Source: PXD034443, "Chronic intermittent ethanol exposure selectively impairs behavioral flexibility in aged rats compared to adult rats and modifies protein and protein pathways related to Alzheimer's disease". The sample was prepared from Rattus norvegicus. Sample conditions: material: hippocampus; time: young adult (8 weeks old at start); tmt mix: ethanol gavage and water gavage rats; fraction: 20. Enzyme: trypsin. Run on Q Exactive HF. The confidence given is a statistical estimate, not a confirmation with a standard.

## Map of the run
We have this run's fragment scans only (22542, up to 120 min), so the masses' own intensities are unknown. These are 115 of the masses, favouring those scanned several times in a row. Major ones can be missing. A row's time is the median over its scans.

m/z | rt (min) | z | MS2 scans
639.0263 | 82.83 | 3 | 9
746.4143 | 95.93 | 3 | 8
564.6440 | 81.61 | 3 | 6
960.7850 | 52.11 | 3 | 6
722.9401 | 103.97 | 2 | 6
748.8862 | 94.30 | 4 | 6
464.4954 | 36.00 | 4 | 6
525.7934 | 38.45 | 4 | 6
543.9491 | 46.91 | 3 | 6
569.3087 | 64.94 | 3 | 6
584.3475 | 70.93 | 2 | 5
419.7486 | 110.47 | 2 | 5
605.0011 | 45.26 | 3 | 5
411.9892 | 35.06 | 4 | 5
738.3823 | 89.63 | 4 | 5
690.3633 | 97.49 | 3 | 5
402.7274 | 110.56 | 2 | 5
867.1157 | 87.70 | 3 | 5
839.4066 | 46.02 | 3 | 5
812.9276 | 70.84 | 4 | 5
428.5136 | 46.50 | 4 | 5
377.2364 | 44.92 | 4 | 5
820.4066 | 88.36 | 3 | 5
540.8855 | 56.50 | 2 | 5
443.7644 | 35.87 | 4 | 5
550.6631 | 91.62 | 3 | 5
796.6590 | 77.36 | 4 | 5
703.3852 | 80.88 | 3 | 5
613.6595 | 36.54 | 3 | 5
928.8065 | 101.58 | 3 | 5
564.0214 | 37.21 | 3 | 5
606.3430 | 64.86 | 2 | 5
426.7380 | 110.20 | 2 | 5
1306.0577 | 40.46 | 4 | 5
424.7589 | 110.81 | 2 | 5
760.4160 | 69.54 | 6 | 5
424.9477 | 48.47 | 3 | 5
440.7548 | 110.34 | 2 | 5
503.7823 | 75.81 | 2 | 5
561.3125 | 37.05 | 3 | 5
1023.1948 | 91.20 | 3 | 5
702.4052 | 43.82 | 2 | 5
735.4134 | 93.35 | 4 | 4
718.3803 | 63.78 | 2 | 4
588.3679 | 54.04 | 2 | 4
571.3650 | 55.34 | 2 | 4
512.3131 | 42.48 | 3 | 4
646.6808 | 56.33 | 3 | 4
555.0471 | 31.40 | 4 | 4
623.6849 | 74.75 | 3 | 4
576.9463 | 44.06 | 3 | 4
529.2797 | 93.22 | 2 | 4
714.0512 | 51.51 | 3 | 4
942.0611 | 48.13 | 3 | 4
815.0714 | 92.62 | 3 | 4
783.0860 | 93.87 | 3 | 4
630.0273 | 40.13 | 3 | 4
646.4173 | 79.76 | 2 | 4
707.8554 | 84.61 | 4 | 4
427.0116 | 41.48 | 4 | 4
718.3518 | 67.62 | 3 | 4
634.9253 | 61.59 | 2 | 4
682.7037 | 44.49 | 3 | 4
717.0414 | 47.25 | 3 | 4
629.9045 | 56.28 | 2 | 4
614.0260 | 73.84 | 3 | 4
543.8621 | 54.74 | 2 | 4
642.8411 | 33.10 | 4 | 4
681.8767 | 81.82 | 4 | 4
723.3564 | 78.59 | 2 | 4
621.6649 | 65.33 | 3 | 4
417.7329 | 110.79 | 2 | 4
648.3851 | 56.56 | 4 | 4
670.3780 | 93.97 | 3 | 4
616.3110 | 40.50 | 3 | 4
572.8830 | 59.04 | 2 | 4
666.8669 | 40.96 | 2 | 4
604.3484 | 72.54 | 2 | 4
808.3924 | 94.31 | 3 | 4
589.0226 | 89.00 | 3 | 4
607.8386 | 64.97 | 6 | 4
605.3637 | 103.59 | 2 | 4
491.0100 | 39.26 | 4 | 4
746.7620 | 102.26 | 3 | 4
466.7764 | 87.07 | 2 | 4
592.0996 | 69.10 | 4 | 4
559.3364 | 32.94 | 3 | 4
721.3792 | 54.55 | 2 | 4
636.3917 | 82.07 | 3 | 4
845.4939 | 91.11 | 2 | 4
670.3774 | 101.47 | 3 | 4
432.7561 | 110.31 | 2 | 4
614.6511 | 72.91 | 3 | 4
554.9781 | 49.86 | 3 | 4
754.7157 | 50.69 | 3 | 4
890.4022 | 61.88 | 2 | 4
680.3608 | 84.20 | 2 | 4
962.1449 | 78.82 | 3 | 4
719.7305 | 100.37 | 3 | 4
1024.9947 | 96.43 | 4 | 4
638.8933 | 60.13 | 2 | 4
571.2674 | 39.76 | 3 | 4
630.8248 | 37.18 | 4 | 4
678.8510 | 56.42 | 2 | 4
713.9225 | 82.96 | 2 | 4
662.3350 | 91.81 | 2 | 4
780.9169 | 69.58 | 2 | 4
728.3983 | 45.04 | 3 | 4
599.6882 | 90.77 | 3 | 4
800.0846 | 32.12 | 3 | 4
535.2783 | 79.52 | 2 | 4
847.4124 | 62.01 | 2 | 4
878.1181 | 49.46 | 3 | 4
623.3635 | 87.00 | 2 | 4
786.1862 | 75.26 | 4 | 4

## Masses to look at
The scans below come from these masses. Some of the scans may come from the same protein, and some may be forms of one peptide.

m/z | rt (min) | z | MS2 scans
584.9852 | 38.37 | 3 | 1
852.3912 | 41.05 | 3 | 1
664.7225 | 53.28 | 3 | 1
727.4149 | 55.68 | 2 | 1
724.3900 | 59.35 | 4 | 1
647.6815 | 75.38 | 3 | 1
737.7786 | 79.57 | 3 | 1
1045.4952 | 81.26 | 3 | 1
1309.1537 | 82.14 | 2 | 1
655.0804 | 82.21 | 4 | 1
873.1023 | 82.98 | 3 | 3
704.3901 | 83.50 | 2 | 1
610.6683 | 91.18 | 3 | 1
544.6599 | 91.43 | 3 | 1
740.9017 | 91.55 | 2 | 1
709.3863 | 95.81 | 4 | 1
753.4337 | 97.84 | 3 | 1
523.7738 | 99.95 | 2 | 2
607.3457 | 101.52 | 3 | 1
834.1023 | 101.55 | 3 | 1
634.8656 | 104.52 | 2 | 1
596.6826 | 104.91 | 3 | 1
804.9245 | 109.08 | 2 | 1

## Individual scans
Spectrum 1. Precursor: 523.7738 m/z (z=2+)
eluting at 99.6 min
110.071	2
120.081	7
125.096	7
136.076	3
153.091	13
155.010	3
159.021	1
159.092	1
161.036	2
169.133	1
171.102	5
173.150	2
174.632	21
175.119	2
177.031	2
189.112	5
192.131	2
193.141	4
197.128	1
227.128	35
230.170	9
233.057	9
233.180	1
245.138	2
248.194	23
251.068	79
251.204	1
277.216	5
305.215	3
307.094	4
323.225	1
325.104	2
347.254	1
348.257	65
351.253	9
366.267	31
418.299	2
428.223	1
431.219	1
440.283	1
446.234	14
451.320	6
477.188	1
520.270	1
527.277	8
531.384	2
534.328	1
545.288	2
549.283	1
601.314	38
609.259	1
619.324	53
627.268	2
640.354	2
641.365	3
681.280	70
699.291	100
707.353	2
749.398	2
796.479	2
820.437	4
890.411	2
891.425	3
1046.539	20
Interpreted peaks: -
First choice: unassigned

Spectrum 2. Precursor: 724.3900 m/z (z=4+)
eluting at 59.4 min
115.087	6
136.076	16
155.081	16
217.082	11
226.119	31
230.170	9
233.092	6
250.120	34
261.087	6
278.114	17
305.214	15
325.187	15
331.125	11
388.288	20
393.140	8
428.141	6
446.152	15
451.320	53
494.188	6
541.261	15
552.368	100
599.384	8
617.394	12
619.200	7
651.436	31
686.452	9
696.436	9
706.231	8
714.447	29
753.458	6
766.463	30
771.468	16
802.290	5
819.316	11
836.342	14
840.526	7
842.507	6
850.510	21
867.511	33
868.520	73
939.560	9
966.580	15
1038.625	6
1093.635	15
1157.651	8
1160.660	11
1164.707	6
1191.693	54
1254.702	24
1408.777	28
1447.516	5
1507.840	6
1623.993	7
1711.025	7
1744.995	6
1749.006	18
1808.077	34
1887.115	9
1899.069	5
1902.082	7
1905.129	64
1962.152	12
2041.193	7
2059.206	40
Interpreted peaks:
136.076,Imm-Y
155.081,internal-PG
217.082,internal-DT
226.119,internal-PQ
250.120,a2+
261.087,b2-NH3+
278.114,b2+
305.214,cleaved tag
325.187,internal-PQV
331.125,internal-DTN
393.140,b3+
446.152,internal-DTND
451.320,y1+
494.188,b4+
541.261,internal-PQVTD
552.368,y2+
599.384,internal-PSK(tmtpro)-H2O
617.394,internal-PSK(tmtpro)
651.436,y3+
706.231,b6-NH3+
714.447,internal-PPSK(tmtpro)
766.463,y4+
819.316,b7-NH3+
836.342,b7+
842.507,internal-PSK(tmtpro)PQ
867.511,y5+
868.520,internal-PGPPSK(tmtpro)
939.560,internal-PPSK(tmtpro)PQ
966.580,y6+
1191.693,y8+
1623.993,y9+
1711.025,y10+
1808.077,y11+
1887.115,y12-H2O+
1905.129,y12+
1962.152,y13+
2041.193,y14-H2O+
2059.206,y14+
First choice: NYDTNDLPGPPSK(tmtpro)PQVTDVTK(tmtpro)
Chance of being right: 0.99
Could also be: nothing close

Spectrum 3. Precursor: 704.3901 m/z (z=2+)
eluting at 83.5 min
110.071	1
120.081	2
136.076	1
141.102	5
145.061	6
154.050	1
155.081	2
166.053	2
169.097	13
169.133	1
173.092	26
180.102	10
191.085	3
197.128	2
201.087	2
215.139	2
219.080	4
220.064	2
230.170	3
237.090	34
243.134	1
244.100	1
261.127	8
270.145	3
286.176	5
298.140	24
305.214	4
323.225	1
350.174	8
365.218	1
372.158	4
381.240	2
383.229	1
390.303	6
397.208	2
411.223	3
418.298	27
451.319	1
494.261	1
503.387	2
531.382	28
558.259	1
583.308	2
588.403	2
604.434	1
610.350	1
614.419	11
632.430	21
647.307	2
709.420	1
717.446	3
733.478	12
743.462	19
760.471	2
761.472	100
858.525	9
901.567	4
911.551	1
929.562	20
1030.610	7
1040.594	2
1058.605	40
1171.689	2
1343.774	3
Interpreted peaks:
141.102,internal-PA-CO
169.097,internal-PA
173.092,y2-CH4SO+
197.128,internal-IT-H2O
201.087,internal-AE
215.139,internal-IT
219.080,y2-H2O+
237.090,y2+
243.134,internal-EI
261.127,internal-IM(ox)
286.176,y3-CH4SO+
298.140,internal-EPA
305.214,cleaved tag
350.174,y3+
390.303,a1+
411.223,internal-PAEI
418.298,b1+
503.387,a2+
531.382,b2+
558.259,internal-PAEIM(ox)
583.308,y6-CH4SO+
604.434,a3+
614.419,b3-H2O+
632.430,b3+
647.307,y6+
733.478,a4+
743.462,b4-H2O+
761.472,b4+
858.525,b5+
901.567,a6+
911.551,b6-H2O+
929.562,b6+
1030.610,a7+
1040.594,b7-H2O+
1058.605,b7+
1171.689,b8+
First choice: (tmtpro)-LITEPAEIM(ox)A
Chance of being right: 0.99
Could also be: nothing close

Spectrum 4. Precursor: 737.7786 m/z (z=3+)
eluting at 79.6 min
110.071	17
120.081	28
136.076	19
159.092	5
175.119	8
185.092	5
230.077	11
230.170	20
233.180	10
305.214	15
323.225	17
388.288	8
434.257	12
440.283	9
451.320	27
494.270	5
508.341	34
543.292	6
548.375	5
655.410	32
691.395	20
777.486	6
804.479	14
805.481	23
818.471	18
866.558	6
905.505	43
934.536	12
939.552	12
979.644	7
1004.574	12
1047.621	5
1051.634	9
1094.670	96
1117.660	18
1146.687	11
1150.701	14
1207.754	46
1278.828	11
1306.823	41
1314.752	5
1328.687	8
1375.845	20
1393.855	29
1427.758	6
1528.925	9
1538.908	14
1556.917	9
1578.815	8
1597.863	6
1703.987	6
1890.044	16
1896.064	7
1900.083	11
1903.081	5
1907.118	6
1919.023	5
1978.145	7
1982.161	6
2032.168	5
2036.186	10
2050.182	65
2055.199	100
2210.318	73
Interpreted peaks:
120.081,Imm-F
136.076,Imm-Y
305.214,cleaved tag
434.257,b1+
451.320,y1+
508.341,y2+
655.410,y3+
818.471,y4+
866.558,b2+
905.505,y5+
979.644,b3+
1004.574,y6+
1094.670,b4+
1117.660,y7+
1207.754,b5+
1278.828,a6+
1306.823,b6+
1375.845,b7-H2O+
1393.855,b7+
1528.925,a8+
1538.908,b8-H2O+
1556.917,b8+
1703.987,b9+
First choice: (tmtpro)-EK(tmtpro)LDLVSYFGK(tmtpro)
Chance of being right: 0.99
Could also be: nothing close

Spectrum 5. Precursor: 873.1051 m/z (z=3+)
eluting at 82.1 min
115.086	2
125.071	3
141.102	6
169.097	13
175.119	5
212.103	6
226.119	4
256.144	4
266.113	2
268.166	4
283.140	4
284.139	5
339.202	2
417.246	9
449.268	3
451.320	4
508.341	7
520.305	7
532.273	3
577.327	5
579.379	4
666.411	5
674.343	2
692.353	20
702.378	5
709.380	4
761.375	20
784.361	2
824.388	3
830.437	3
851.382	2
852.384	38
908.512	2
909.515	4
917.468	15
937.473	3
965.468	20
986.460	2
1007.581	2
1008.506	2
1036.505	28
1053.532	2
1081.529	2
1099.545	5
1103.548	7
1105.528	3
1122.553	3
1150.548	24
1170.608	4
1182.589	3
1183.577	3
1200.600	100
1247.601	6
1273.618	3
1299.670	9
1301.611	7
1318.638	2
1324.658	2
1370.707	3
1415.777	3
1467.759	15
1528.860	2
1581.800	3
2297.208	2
Interpreted peaks:
141.102,internal-PA-CO
169.097,internal-PA
175.119,y1+
212.103,internal-NP
256.144,internal-PW-CO
268.166,internal-PAV
283.140,internal-ANP
284.139,internal-PW
417.246,y3+
449.268,b2+
520.305,b3+
532.273,y4+
577.327,b4+
674.343,b5-H2O+
692.353,b5+
702.378,y6+
824.388,a6+
830.437,y7+
852.384,b6+
917.468,y8+
937.473,a7+
965.468,b7+
1008.506,a8+
1036.505,b8+
1103.548,y9+
1122.553,a9+
1150.548,b9+
1182.589,y10-H2O+
1183.577,y10-NH3+
1200.600,y10+
1247.601,b10+
1299.670,y11+
1301.611,b11-NH3+
1318.638,b11+
1370.707,y12+
1467.759,y13+
1581.800,y14+
First choice: (tmtpro)-GSAGDC(cam)LANPAVPWSQGIDIER
Chance of being right: 0.99
Could also be: nothing close

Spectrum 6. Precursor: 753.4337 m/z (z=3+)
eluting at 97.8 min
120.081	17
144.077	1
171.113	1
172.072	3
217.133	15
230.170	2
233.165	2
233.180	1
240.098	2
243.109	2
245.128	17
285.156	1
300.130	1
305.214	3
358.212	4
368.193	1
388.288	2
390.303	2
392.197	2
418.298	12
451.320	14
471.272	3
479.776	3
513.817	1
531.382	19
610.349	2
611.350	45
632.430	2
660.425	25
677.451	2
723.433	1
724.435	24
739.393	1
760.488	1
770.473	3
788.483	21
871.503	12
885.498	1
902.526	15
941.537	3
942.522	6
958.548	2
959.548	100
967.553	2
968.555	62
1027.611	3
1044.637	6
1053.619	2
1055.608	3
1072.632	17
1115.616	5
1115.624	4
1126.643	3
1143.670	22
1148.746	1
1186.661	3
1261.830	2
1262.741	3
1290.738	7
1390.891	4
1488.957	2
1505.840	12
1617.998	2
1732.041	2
Interpreted peaks:
120.081,Imm-F
144.077,internal-NG-CO
171.113,internal-GL
172.072,internal-NG
217.133,internal-FP-CO
243.109,internal-QN
245.128,internal-FP
285.156,internal-NGL
300.130,internal-QNG
305.214,cleaved tag
358.212,internal-PFI
390.303,a1+
392.197,internal-FPF
418.298,b1+
451.320,y1+
531.382,b2+
611.350,y2+
632.430,a3+
660.425,b3+
724.435,y3+
760.488,a4+
770.473,b4-H2O+
788.483,b4+
871.503,y4+
885.498,b5-NH3+
902.526,b5+
941.537,b6-H2O+
942.522,b6-NH3+
959.548,b6+
968.555,y5+
1044.637,a7+
1055.608,b7-NH3+
1072.632,b7+
1115.624,y6+
1126.643,b8-NH3+
1143.670,b8+
1186.661,y7+
1262.741,a9+
1290.738,b9+
First choice: (tmtpro)-LLEQNGLAFPFIC(cam)K(tmtpro)
Chance of being right: 0.99
Could also be: nothing close

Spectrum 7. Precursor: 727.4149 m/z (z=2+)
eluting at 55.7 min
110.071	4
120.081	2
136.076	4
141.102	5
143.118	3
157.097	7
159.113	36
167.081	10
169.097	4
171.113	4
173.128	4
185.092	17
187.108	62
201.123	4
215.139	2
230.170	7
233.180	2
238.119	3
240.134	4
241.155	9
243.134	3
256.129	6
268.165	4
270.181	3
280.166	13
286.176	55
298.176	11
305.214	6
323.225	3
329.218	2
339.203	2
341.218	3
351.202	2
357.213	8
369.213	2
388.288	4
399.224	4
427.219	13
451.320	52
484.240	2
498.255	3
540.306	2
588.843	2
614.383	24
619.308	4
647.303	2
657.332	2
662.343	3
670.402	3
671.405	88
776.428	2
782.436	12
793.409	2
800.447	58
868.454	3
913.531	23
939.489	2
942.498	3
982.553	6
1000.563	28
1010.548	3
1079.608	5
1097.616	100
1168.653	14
Interpreted peaks:
136.076,Imm-Y
143.118,internal-VA-CO
157.097,internal-PS-CO
159.113,a2+
167.081,internal-PS-H2O
169.097,b2-H2O+
171.113,internal-VA
173.128,internal-SL-CO
185.092,internal-PS
187.108,b2+
201.123,internal-SL
215.139,internal-LE-CO
238.119,internal-APS-H2O
243.134,internal-LE
256.129,internal-APS
268.165,b3-H2O+
270.181,internal-VVA
280.166,internal-PSL-H2O
286.176,b3+
298.176,internal-PSL
305.214,cleaved tag
329.218,a4+
339.203,b4-H2O+
357.213,b4+
369.213,internal-APSL
427.219,internal-PSLE
451.320,y1+
484.240,internal-PSLEG
540.306,y7-H2O++
614.383,y2+
647.303,internal-PSLEGY
671.405,y3+
782.436,y4-H2O+
800.447,y4+
913.531,y5+
982.553,y6-H2O+
1000.563,y6+
1079.608,y7-H2O+
1097.616,y7+
1168.653,y8+
First choice: SVVAPSLEGYK(tmtpro)
Chance of being right: 0.99
Could also be: nothing close

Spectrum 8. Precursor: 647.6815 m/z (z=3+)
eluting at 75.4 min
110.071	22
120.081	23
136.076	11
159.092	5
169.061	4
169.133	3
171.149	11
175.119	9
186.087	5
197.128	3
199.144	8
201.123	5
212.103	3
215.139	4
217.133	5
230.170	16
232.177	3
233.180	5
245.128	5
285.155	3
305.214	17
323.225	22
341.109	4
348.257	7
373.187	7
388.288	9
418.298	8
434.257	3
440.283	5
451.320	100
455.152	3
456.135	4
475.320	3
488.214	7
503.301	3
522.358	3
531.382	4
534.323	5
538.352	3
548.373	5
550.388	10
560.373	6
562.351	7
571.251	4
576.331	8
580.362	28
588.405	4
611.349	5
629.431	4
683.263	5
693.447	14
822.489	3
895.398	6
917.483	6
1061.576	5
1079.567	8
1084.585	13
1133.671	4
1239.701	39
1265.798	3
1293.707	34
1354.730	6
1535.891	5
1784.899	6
Interpreted peaks:
120.081,Imm-F
171.149,a2+
199.144,b2+
285.155,internal-VGQ
305.214,cleaved tag
373.187,internal-QFP
451.320,y1+
488.214,internal-PFQD
562.351,y2-H2O+
580.362,y2+
693.447,y3+
822.489,y4+
First choice: VVGQFPFQDTELEK(tmtpro)
Chance of being right: 0.85
Could also be: nothing close

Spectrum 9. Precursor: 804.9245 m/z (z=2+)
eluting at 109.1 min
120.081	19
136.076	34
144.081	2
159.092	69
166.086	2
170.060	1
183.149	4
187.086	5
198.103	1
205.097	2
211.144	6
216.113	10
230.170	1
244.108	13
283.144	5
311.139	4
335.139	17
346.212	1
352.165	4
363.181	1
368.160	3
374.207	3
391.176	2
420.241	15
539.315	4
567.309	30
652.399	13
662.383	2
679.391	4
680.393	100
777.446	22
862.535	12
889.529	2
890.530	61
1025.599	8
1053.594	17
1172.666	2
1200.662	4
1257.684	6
Interpreted peaks:
120.081,Imm-F
136.076,Imm-Y
159.092,Imm-W
166.086,y1+
183.149,internal-LP-CO
205.097,internal-FG
211.144,internal-LP
216.113,internal-GW-CO
244.108,internal-GW
283.144,internal-YF-CO
311.139,internal-YF
352.165,y2+
368.160,internal-YFG
374.207,internal-PLY
391.176,y3-H2O+
420.241,b1+
539.315,a2+
567.309,b2+
652.399,a3+
662.383,b3-H2O+
680.393,b3+
777.446,b4+
862.535,a5+
890.530,b5+
1025.599,a6+
1053.594,b6+
1172.666,a7+
1200.662,b7+
1257.684,b8+
First choice: (tmtpro)-DFLPLYFGWF
Chance of being right: 0.99
Could also be: nothing close

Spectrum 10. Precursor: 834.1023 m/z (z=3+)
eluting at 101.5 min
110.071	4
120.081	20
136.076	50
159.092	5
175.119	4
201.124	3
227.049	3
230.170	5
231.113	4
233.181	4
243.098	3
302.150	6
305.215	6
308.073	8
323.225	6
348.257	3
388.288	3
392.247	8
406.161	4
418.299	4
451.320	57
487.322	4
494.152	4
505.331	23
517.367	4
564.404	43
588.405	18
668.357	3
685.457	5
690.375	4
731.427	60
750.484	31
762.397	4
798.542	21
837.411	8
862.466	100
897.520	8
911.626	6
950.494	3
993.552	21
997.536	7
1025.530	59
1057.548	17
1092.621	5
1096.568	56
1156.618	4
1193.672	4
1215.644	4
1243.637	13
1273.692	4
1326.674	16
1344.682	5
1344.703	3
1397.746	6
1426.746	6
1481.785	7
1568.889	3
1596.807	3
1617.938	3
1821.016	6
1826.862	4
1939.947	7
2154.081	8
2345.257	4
Interpreted peaks:
120.081,Imm-F
136.076,Imm-Y
159.092,Imm-W
201.124,internal-TV
305.215,cleaved tag
308.073,internal-C(cam)M(ox)
392.247,b1+
451.320,y1+
487.322,b2-H2O+
494.152,internal-C(cam)M(ox)W
505.331,b2+
564.404,y2+
731.427,b4+
750.484,y3+
862.466,b5+
897.520,y4+
993.552,y5-CH4SO+
997.536,a6+
1025.530,b6+
1057.548,y5+
1092.621,y6-CH4SO+
1096.568,b7+
1156.618,y6+
1193.672,y7-CH4SO+
1215.644,a8+
1243.637,b8+
1326.674,b9-H2O+
1344.682,b9+
First choice: (tmtpro)-SLPEMYAFTVC(cam)M(ox)WLK(tmtpro)
Chance of being right: 0.99
Could also be: nothing close

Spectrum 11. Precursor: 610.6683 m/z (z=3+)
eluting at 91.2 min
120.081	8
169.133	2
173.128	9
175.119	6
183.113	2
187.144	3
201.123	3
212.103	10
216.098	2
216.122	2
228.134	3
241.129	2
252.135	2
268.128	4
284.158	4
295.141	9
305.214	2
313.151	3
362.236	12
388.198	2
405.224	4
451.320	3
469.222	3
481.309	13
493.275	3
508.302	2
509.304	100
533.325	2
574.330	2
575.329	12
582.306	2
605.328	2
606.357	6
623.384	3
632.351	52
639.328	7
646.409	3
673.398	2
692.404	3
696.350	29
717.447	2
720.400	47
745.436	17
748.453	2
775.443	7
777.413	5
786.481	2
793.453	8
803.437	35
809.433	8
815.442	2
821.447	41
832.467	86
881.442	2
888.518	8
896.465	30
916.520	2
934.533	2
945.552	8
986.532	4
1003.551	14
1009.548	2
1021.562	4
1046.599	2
Interpreted peaks:
120.081,Imm-F
173.128,internal-IS-CO
175.119,y1+
183.113,internal-IS-H2O
201.123,internal-IS
212.103,internal-PN
216.098,internal-NT
228.134,internal-IGG
295.141,internal-PNT-H2O
305.214,cleaved tag
313.151,internal-PNT
362.236,b1+
405.224,y7++
469.222,y3+
481.309,a2+
509.304,b2+
575.329,y5-CH4SO+
582.306,y4+
606.357,b3+
632.351,y6-CH4SO+
639.328,y5+
692.404,a4+
696.350,y6+
720.400,b4+
745.436,y7-CH4SO+
793.453,a5+
803.437,b5-H2O+
809.433,y7+
821.447,b5+
832.467,y8-CH4SO+
896.465,y8+
916.520,b6-H2O+
934.533,b6+
945.552,y9-CH4SO+
1003.551,b7-H2O+
1009.548,y9+
1021.562,b7+
1046.599,y10-CH4SO+
First choice: (tmtpro)-GFPNTISIGGLFM(ox)R
Chance of being right: 0.99
Could also be: nothing close

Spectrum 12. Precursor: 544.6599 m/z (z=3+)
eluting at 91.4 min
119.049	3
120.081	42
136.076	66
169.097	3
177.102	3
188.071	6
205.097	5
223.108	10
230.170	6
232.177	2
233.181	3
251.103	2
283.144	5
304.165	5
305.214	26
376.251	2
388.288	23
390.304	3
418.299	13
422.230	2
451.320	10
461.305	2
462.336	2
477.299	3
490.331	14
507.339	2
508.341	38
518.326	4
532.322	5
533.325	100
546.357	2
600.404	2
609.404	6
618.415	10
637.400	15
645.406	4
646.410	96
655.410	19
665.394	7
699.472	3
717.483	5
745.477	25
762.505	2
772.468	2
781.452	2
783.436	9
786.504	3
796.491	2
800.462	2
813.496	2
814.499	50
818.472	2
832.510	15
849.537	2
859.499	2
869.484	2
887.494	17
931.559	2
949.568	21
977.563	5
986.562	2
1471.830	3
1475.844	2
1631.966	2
Against scan 4, the neutral mass is about 579.36 Da lighter. The peaks in common include scan 4's y1+, y2+, y3+ and y4+. Shifted by that mass: scan 4's b7+ to 814.499 (b5+ here), b8+ to 977.563 (b6+ here).
Interpreted peaks:
120.081,Imm-F
136.076,Imm-Y
169.097,internal-VS(-h2o)
177.102,internal-FG-CO
205.097,internal-FG
305.214,cleaved tag
390.304,a1+
418.299,b1+
451.320,y1+
490.331,y2-H2O+
508.341,y2+
533.325,b2+
618.415,a3+
637.400,y3-H2O+
646.410,b3+
655.410,y3+
717.483,a4+
745.477,b4+
786.504,a5+
796.491,b5-H2O+
800.462,y4-H2O+
814.499,b5+
818.472,y4+
869.484,y5-H2O+
887.494,y5+
949.568,a6+
977.563,b6+
986.562,y6+
1631.966,p+
First choice: (tmtpro)-LDLVS(-h2o)YFGK(tmtpro)
Chance of being right: 0.85
Could also be: nothing close

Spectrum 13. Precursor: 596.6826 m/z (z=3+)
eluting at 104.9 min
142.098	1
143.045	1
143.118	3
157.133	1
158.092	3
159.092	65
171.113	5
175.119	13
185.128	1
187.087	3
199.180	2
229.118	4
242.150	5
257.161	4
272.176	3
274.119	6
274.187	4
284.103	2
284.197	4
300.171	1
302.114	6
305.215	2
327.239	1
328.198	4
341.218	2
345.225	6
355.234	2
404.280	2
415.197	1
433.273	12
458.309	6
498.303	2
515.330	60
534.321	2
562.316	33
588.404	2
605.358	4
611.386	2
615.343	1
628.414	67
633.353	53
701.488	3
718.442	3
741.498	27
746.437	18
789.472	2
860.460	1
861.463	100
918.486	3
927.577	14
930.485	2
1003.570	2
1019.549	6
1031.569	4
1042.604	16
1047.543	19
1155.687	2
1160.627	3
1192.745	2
Interpreted peaks:
143.118,internal-LG-CO
157.133,internal-AI-CO
158.092,y1-NH3+
159.092,Imm-W
171.113,internal-LG
175.119,y1+
185.128,internal-AI
229.118,internal-ID
242.150,internal-GLA
257.161,y2-NH3+
272.176,internal-WL-CO
274.119,internal-DW-CO
274.187,y2+
284.197,internal-LLG
300.171,internal-WL
302.114,internal-DW
305.215,cleaved tag
328.198,y3-NH3+
341.218,internal-GLAV
345.225,y3+
355.234,internal-LGLA
415.197,internal-IDW
433.273,b1+
458.309,y4+
498.303,y5-NH3+
515.330,y5+
534.321,a2+
562.316,b2+
605.358,a3+
611.386,y6-NH3+
615.343,b3-H2O+
628.414,y6+
633.353,b3+
718.442,a4+
741.498,y7+
746.437,b4+
861.463,b5+
927.577,y8+
1019.549,a6+
1042.604,y9+
1047.543,b6+
1155.687,y10+
1160.627,b7+
First choice: (tmtpro)-QEAIDWLLGLAVR
Chance of being right: 0.99
Could also be: nothing close

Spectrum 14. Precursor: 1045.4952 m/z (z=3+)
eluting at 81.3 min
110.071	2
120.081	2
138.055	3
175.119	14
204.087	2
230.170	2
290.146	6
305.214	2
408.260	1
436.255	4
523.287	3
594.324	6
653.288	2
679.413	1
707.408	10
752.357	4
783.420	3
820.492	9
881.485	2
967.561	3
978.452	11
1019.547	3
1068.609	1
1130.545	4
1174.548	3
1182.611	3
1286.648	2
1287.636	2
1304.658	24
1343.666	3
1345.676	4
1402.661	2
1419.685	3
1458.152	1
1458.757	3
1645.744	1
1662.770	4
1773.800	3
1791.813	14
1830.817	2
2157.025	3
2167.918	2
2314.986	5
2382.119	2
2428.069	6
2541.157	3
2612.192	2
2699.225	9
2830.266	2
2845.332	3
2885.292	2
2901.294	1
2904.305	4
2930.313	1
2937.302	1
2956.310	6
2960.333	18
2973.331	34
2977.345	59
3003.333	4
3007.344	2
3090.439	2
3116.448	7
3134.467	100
Interpreted peaks:
120.081,Imm-F
175.119,y1+
290.146,y2+
305.214,cleaved tag
408.260,a1+
436.255,b1+
523.287,b2+
594.324,b3+
653.288,y5+
679.413,a4+
707.408,b4+
752.357,y6+
820.492,b5+
967.561,b6+
978.452,y8+
1068.609,b7+
1174.548,y10-NH3+
1286.648,y11-H2O+
1287.636,y11-NH3+
1304.658,y11+
1343.666,b9+
1402.661,y12-NH3+
1419.685,y12+
1645.744,y14-NH3+
1662.770,y14+
1773.800,y15-H2O+
1791.813,y15+
1830.817,b13+
2157.025,b16+
2167.918,y18+
2314.986,y19+
2428.069,y20+
2541.157,y21+
2612.192,y22+
2699.225,y23+
2845.332,b22+
3134.467,p+
First choice: (tmtpro)-MSAIIFTC(cam)DENEDIGRPEVFSEDR
Chance of being right: 0.99
Could also be: nothing close

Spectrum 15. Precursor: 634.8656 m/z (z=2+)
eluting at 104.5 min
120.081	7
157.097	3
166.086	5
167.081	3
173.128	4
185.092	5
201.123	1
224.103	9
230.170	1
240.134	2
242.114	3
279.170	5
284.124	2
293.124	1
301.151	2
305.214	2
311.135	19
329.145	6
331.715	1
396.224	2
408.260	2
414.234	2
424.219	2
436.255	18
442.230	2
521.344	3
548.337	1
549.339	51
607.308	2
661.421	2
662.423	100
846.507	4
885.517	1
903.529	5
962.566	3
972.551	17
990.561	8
Interpreted peaks:
120.081,Imm-F
157.097,internal-PS-CO
166.086,y1+
167.081,internal-PS-H2O
173.128,internal-SL-CO
185.092,internal-PS
201.123,internal-SL
224.103,internal-PSG-H2O
242.114,internal-PSG
279.170,y2+
305.214,cleaved tag
329.145,internal-PSGS
408.260,a1+
436.255,b1+
442.230,internal-PSGSL
521.344,a2+
549.339,b2+
607.308,y6+
662.423,b3+
846.507,b5+
885.517,b6-H2O+
903.529,b6+
962.566,a7+
972.551,b7-H2O+
990.561,b7+
First choice: (tmtpro)-MLLPSGSLF
Chance of being right: 0.99
Could also be: nothing close

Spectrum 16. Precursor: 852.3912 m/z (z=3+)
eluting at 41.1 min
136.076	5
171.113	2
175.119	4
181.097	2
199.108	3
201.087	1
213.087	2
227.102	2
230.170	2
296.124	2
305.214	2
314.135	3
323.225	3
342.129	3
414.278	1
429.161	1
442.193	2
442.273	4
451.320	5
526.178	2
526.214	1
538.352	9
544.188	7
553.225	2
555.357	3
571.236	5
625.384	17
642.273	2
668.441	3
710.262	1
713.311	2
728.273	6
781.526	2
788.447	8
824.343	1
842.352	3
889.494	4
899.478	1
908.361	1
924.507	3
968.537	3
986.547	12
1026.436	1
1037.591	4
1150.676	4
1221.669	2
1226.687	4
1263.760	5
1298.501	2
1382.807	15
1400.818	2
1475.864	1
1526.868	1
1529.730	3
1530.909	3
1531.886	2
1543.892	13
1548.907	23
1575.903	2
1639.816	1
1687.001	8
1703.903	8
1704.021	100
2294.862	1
Interpreted peaks:
136.076,Imm-Y
201.087,b2+
296.124,internal-PDT-H2O
305.214,cleaved tag
314.135,internal-PDT
342.129,internal-PED
429.161,internal-SPED
442.193,internal-PDTGA
451.320,y1+
526.214,internal-PSPED
538.352,y2+
544.188,internal-PEDSD
571.236,internal-PDTGAE
625.384,y3+
642.273,b7+
713.311,b8+
788.447,y4+
824.343,b9-H2O+
842.352,b9+
889.494,y5+
968.537,y6-H2O+
986.547,y6+
1026.436,b11+
1529.730,y11+
First choice: EAAPDTGAEPSPEDSDPTYSSK(tmtpro)
Chance of being right: 0.99
Could also be: nothing close

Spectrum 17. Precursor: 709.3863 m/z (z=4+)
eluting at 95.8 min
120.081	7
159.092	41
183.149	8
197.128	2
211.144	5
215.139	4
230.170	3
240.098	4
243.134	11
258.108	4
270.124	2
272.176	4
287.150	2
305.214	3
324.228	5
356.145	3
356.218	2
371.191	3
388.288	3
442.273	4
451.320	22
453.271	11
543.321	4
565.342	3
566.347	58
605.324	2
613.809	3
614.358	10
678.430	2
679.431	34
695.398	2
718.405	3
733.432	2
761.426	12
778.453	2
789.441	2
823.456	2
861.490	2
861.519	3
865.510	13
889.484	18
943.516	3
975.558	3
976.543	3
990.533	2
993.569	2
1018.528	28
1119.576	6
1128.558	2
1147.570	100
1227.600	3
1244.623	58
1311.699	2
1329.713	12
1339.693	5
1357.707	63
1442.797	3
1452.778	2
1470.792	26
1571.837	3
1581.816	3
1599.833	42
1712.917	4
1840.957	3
Interpreted peaks:
120.081,Imm-F
159.092,Imm-W
183.149,internal-PI-CO
211.144,internal-PI
215.139,internal-LE-CO
240.098,internal-QE-H2O
243.134,internal-LE
258.108,internal-QE
305.214,cleaved tag
324.228,internal-PIL
356.145,internal-EEP
356.218,internal-ILE
371.191,internal-LEQ
442.273,b1+
451.320,y1+
453.271,internal-EPIL
543.321,b2+
566.347,y2+
613.809,b8-H2O++
614.358,b3+
679.431,y3+
695.398,internal-PILELE
733.432,a4+
761.426,b4+
861.490,a5+
865.510,y4+
889.484,b5+
975.558,y5-H2O+
976.543,y5-NH3+
990.533,a6+
993.569,y5+
1018.528,b6+
1119.576,a7+
1147.570,b7+
1227.600,b8-NH3+
1244.623,b8+
1329.713,a9+
1339.693,b9-H2O+
1357.707,b9+
1442.797,a10+
1452.778,b10-H2O+
1470.792,b10+
1571.837,a11+
1581.816,b11-H2O+
1599.833,b11+
1712.917,b12+
First choice: (tmtpro)-HTAFQEEPILELEQWIDK(tmtpro)
Chance of being right: 0.99
Could also be: nothing close

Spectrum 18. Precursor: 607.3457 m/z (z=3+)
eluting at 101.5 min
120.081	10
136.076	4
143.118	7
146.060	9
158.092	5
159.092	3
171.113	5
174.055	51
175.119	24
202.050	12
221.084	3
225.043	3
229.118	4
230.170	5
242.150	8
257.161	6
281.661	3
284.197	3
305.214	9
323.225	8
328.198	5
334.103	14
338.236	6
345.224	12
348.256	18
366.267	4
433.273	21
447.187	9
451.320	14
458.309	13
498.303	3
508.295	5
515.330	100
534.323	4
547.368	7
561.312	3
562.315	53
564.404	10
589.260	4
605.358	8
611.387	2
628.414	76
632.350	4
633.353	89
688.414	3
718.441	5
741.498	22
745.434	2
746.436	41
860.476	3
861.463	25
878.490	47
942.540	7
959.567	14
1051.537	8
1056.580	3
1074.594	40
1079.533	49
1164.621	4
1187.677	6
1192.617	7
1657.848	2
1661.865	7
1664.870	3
Against scan 13, this peptide measures about 31.99 Da heavier. Recurring here: that scan's b4+, b5+, y1+, y3+, y4+, y5+, y6+ and y7+. Shifted by that mass: scan 13's b6+ to 1079.533, b7+ to 1192.617, y8+ to 959.567, y9+ to 1074.594, y10+ to 1187.677.
Interpreted peaks:
143.118,internal-LG-CO
158.092,y1-NH3+
159.092,Imm-W
171.113,internal-LG
175.119,y1+
229.118,internal-ID
242.150,internal-GLA
257.161,y2-NH3+
284.197,internal-LLG
305.214,cleaved tag
328.198,y3-NH3+
334.103,internal-DW(diox)
345.224,y3+
433.273,b1+
447.187,internal-IDW(diox)
458.309,y4+
498.303,y5-NH3+
515.330,y5+
534.323,a2+
562.315,b2+
605.358,a3+
611.387,y6-NH3+
628.414,y6+
633.353,b3+
718.441,a4+
741.498,y7+
746.436,b4+
861.463,b5+
942.540,y8-NH3+
959.567,y8+
1051.537,a6+
1056.580,y9-H2O+
1074.594,y9+
1079.533,b6+
1164.621,a7+
1187.677,y10+
1192.617,b7+
First choice: (tmtpro)-QEAIDW(diox)LLGLAVR
Chance of being right: 0.90
Could also be: nothing close

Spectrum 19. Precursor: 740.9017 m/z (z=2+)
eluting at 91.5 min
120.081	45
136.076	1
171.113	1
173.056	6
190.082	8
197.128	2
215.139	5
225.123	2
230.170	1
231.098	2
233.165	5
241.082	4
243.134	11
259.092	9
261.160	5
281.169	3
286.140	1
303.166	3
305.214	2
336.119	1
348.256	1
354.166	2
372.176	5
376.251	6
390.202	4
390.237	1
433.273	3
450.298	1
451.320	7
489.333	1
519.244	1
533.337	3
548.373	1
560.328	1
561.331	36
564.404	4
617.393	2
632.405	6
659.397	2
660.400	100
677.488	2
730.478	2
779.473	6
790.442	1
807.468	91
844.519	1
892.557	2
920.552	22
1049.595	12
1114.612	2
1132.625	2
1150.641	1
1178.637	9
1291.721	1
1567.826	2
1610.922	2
Interpreted peaks:
120.081,Imm-F
171.113,internal-LG
173.056,y2-NH3+
190.082,y2+
215.139,internal-LE-CO
225.123,internal-LE-H2O
231.098,internal-EE-CO
233.165,internal-FL-CO
241.082,internal-EE-H2O
243.134,internal-LE
259.092,internal-EE
261.160,internal-FL
286.140,y3-NH3+
303.166,y3+
305.214,cleaved tag
348.256,a1+
354.166,internal-LEE-H2O
372.176,internal-LEE
376.251,b1+
390.202,internal-FLE
433.273,b2+
519.244,internal-FLEE
533.337,a3+
561.331,b3+
632.405,a4+
660.400,b4+
779.473,a5+
790.442,b5-NH3+
807.468,b5+
892.557,a6+
920.552,b6+
1049.595,b7+
1150.641,a8+
1178.637,b8+
1291.721,b9+
First choice: (tmtpro)-AGQVFLEELGN
Chance of being right: 0.99
Could also be: nothing close

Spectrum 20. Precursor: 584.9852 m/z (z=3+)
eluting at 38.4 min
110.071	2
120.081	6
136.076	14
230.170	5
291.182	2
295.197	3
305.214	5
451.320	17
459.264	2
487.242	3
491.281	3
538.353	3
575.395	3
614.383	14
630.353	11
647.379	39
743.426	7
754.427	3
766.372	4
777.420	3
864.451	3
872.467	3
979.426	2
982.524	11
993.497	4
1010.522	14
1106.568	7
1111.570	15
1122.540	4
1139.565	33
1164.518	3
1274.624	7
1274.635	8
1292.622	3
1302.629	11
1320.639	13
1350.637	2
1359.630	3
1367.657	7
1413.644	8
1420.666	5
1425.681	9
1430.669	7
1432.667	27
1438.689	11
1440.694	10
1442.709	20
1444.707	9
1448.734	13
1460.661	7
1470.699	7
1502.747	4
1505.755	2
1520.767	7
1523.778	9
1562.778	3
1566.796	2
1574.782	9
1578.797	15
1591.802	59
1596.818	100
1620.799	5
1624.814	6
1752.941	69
Interpreted peaks:
120.081,Imm-F
136.076,Imm-Y
305.214,cleaved tag
451.320,y1+
614.383,y2+
630.353,b3-NH3+
647.379,b3+
743.426,y3+
777.420,b4-NH3+
864.451,b5-NH3+
872.467,y4+
982.524,a6+
993.497,b6-NH3+
1010.522,b6+
1106.568,y6+
1111.570,a7+
1122.540,b7-NH3+
1139.565,b7+
1274.624,y8-H2O+
1274.635,a8+
1292.622,y8+
1302.629,b8+
1752.941,p+
First choice: (tmtpro)-RADFSEEYK(tmtpro)
Chance of being right: 0.99
Could also be: nothing close

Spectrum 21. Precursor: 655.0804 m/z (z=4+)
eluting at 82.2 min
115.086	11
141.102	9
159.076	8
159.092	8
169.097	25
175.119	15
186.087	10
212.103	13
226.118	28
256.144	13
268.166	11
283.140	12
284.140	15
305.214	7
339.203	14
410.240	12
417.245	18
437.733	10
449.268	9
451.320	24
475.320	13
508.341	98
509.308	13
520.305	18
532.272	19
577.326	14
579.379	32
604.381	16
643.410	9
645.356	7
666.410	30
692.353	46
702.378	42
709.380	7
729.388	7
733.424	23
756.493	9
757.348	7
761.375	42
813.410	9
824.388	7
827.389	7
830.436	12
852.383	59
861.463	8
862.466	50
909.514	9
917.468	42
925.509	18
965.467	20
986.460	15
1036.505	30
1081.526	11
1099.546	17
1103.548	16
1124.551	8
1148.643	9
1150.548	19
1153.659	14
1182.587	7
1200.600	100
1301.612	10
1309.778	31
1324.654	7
Same neutral mass as scan 5, at another charge and at about the same time. The peaks in common include that scan's y1+, y3+, y4+, y6+, y7+, y8+, y9+ and y10+.
Interpreted peaks:
141.102,internal-PA-CO
159.076,internal-SA
159.092,Imm-W
169.097,internal-PA
175.119,y1+
186.087,internal-AN
212.103,internal-NP
256.144,internal-PW-CO
268.166,internal-PAV
283.140,internal-ANP
284.140,internal-PW
305.214,cleaved tag
417.245,y3+
449.268,b2+
520.305,b3+
532.272,y4+
577.326,b4+
645.356,y5+
692.353,b5+
702.378,y6+
813.410,y7-NH3+
824.388,a6+
830.436,y7+
852.383,b6+
917.468,y8+
965.467,b7+
1036.505,b8+
1103.548,y9+
1150.548,b9+
1182.587,y10-H2O+
1200.600,y10+
1301.612,b11-NH3+
First choice: (tmtpro)-GSAGDC(cam)LANPAVPWSQGIDIER
Chance of being right: 0.99
Could also be: nothing close

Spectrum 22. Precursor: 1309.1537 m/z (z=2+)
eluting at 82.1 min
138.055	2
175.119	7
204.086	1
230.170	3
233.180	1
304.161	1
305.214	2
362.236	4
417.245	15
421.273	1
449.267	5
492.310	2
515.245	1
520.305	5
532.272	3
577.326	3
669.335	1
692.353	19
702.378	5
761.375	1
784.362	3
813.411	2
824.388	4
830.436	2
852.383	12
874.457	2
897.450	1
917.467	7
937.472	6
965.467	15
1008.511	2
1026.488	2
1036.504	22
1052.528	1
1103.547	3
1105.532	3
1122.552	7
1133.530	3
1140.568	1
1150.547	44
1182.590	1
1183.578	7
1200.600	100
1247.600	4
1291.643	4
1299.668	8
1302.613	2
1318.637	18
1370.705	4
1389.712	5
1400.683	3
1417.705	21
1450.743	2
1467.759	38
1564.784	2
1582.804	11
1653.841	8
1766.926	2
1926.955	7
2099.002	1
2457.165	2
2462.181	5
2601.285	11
Same neutral mass as scan 21, in a different charge state and at about the same time. Recurring here: that scan's y1+, y3+, y4+, y6+, y7+, y8+, y9+ and y10+.
Interpreted peaks:
175.119,y1+
304.161,y2+
305.214,cleaved tag
362.236,b1+
417.245,y3+
421.273,a2+
449.267,b2+
492.310,a3+
515.245,y4-NH3+
520.305,b3+
532.272,y4+
577.326,b4+
669.335,internal-PWSQGI
692.353,b5+
702.378,y6+
813.411,y7-NH3+
824.388,a6+
830.436,y7+
852.383,b6+
874.457,y16-H2O++
917.467,y8+
937.472,a7+
965.467,b7+
1008.511,a8+
1036.504,b8+
1103.547,y9+
1122.552,a9+
1133.530,b9-NH3+
1150.547,b9+
1182.590,y10-H2O+
1183.578,y10-NH3+
1200.600,y10+
1247.600,b10+
1299.668,y11+
1318.637,b11+
1370.705,y12+
1389.712,a12+
1400.683,b12-NH3+
1417.705,b12+
1450.743,y13-NH3+
1467.759,y13+
1564.784,y14-NH3+
First choice: (tmtpro)-GSAGDC(cam)LANPAVPWSQGIDIER
Chance of being right: 0.99
Could also be: nothing close

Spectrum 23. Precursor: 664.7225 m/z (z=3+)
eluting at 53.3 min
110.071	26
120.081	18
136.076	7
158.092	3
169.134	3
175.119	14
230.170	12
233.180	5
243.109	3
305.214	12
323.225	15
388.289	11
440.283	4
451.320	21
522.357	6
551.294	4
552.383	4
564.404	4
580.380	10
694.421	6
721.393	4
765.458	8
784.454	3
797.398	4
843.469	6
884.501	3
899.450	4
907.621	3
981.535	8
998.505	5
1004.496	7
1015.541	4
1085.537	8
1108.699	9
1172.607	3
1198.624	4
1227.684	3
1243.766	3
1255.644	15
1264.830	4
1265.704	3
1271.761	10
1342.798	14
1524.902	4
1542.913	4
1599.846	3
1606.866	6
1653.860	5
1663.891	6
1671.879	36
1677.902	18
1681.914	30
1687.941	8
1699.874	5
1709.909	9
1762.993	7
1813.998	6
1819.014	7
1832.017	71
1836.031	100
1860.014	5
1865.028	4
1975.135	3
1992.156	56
Interpreted peaks:
120.081,Imm-F
136.076,Imm-Y
158.092,y1-NH3+
175.119,y1+
305.214,cleaved tag
551.294,y4+
721.393,y6+
907.621,b3+
998.505,y8+
1085.537,y9+
1108.699,b5+
1198.624,y10+
1243.766,a6+
1255.644,y11+
1271.761,b6+
1342.798,b7+
1524.902,b9-H2O+
1542.913,b9+
1992.156,p+
First choice: (tmtpro)-K(tmtpro)GLSNYAVTFQR
Chance of being right: 0.99
Could also be: nothing close

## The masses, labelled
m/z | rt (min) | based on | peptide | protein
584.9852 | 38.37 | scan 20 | (tmtpro)-RADFSEEYK(tmtpro) | Cnp
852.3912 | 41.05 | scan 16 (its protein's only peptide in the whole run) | EAAPDTGAEPSPEDSDPTYSSK(tmtpro) | Ccar2 (rests on one peptide)
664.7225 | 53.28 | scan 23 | (tmtpro)-K(tmtpro)GLSNYAVTFQR | Robo2
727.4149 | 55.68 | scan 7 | SVVAPSLEGYK(tmtpro) | Pmch
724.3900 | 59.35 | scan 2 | NYDTNDLPGPPSK(tmtpro)PQVTDVTK(tmtpro) | Robo2
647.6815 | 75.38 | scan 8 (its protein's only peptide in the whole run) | VVGQFPFQDTELEK(tmtpro) | Exoc6b (rests on one peptide)
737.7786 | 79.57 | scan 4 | (tmtpro)-EK(tmtpro)LDLVSYFGK(tmtpro) | Cnp
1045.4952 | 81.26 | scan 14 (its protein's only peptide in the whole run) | (tmtpro)-MSAIIFTC(cam)DENEDIGRPEVFSEDR | Igf2r (rests on one peptide)
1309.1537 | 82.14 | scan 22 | (tmtpro)-GSAGDC(cam)LANPAVPWSQGIDIER | Gria3
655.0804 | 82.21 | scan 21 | (tmtpro)-GSAGDC(cam)LANPAVPWSQGIDIER | Gria3
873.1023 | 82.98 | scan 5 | (tmtpro)-GSAGDC(cam)LANPAVPWSQGIDIER | Gria3
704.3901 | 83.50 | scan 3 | (tmtpro)-LITEPAEIM(ox)A | Cap2
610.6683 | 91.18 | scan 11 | (tmtpro)-GFPNTISIGGLFM(ox)R | Gria3
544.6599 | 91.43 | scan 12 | (tmtpro)-LDLVS(-h2o)YFGK(tmtpro) | Cnp
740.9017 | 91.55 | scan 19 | (tmtpro)-AGQVFLEELGN | Cnp
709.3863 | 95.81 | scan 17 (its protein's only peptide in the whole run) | (tmtpro)-HTAFQEEPILELEQWIDK(tmtpro) | Mmab (rests on one peptide)
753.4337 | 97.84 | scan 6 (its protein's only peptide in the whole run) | (tmtpro)-LLEQNGLAFPFIC(cam)K(tmtpro) | Itpk1 (rests on one peptide)
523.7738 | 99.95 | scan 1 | no label | -
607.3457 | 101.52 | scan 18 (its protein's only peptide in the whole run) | (tmtpro)-QEAIDW(diox)LLGLAVR | Rtraf (rests on one peptide)
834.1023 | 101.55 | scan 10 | (tmtpro)-SLPEMYAFTVC(cam)M(ox)WLK(tmtpro) | Nptx1
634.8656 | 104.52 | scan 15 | (tmtpro)-MLLPSGSLF | Robo2
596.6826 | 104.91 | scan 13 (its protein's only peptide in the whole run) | (tmtpro)-QEAIDWLLGLAVR | Rtraf (rests on one peptide)
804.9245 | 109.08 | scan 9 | (tmtpro)-DFLPLYFGWF | Cnp

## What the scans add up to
- Scans 2, 15 and 23: 3 peptides of Roundabout guidance receptor 2 (Robo2, F1M950). These scans cover residues 83-91, 519-539 and 892-903 of its 1533 residues.
- Scans 4, 9, 12, 19 and 20: 5 peptides of 2',3'-cyclic-nucleotide 3'-phosphodiesterase (Cnp, P13233). These scans cover residues 93-101, 183-192, 204-214 and 233-243 of its 420 residues.
- Scans 5, 11, 21 and 22: 2 peptides of Glutamate receptor 3 (Gria3, P19492). These scans cover residues 23-36 and 329-350 of its 888 residues.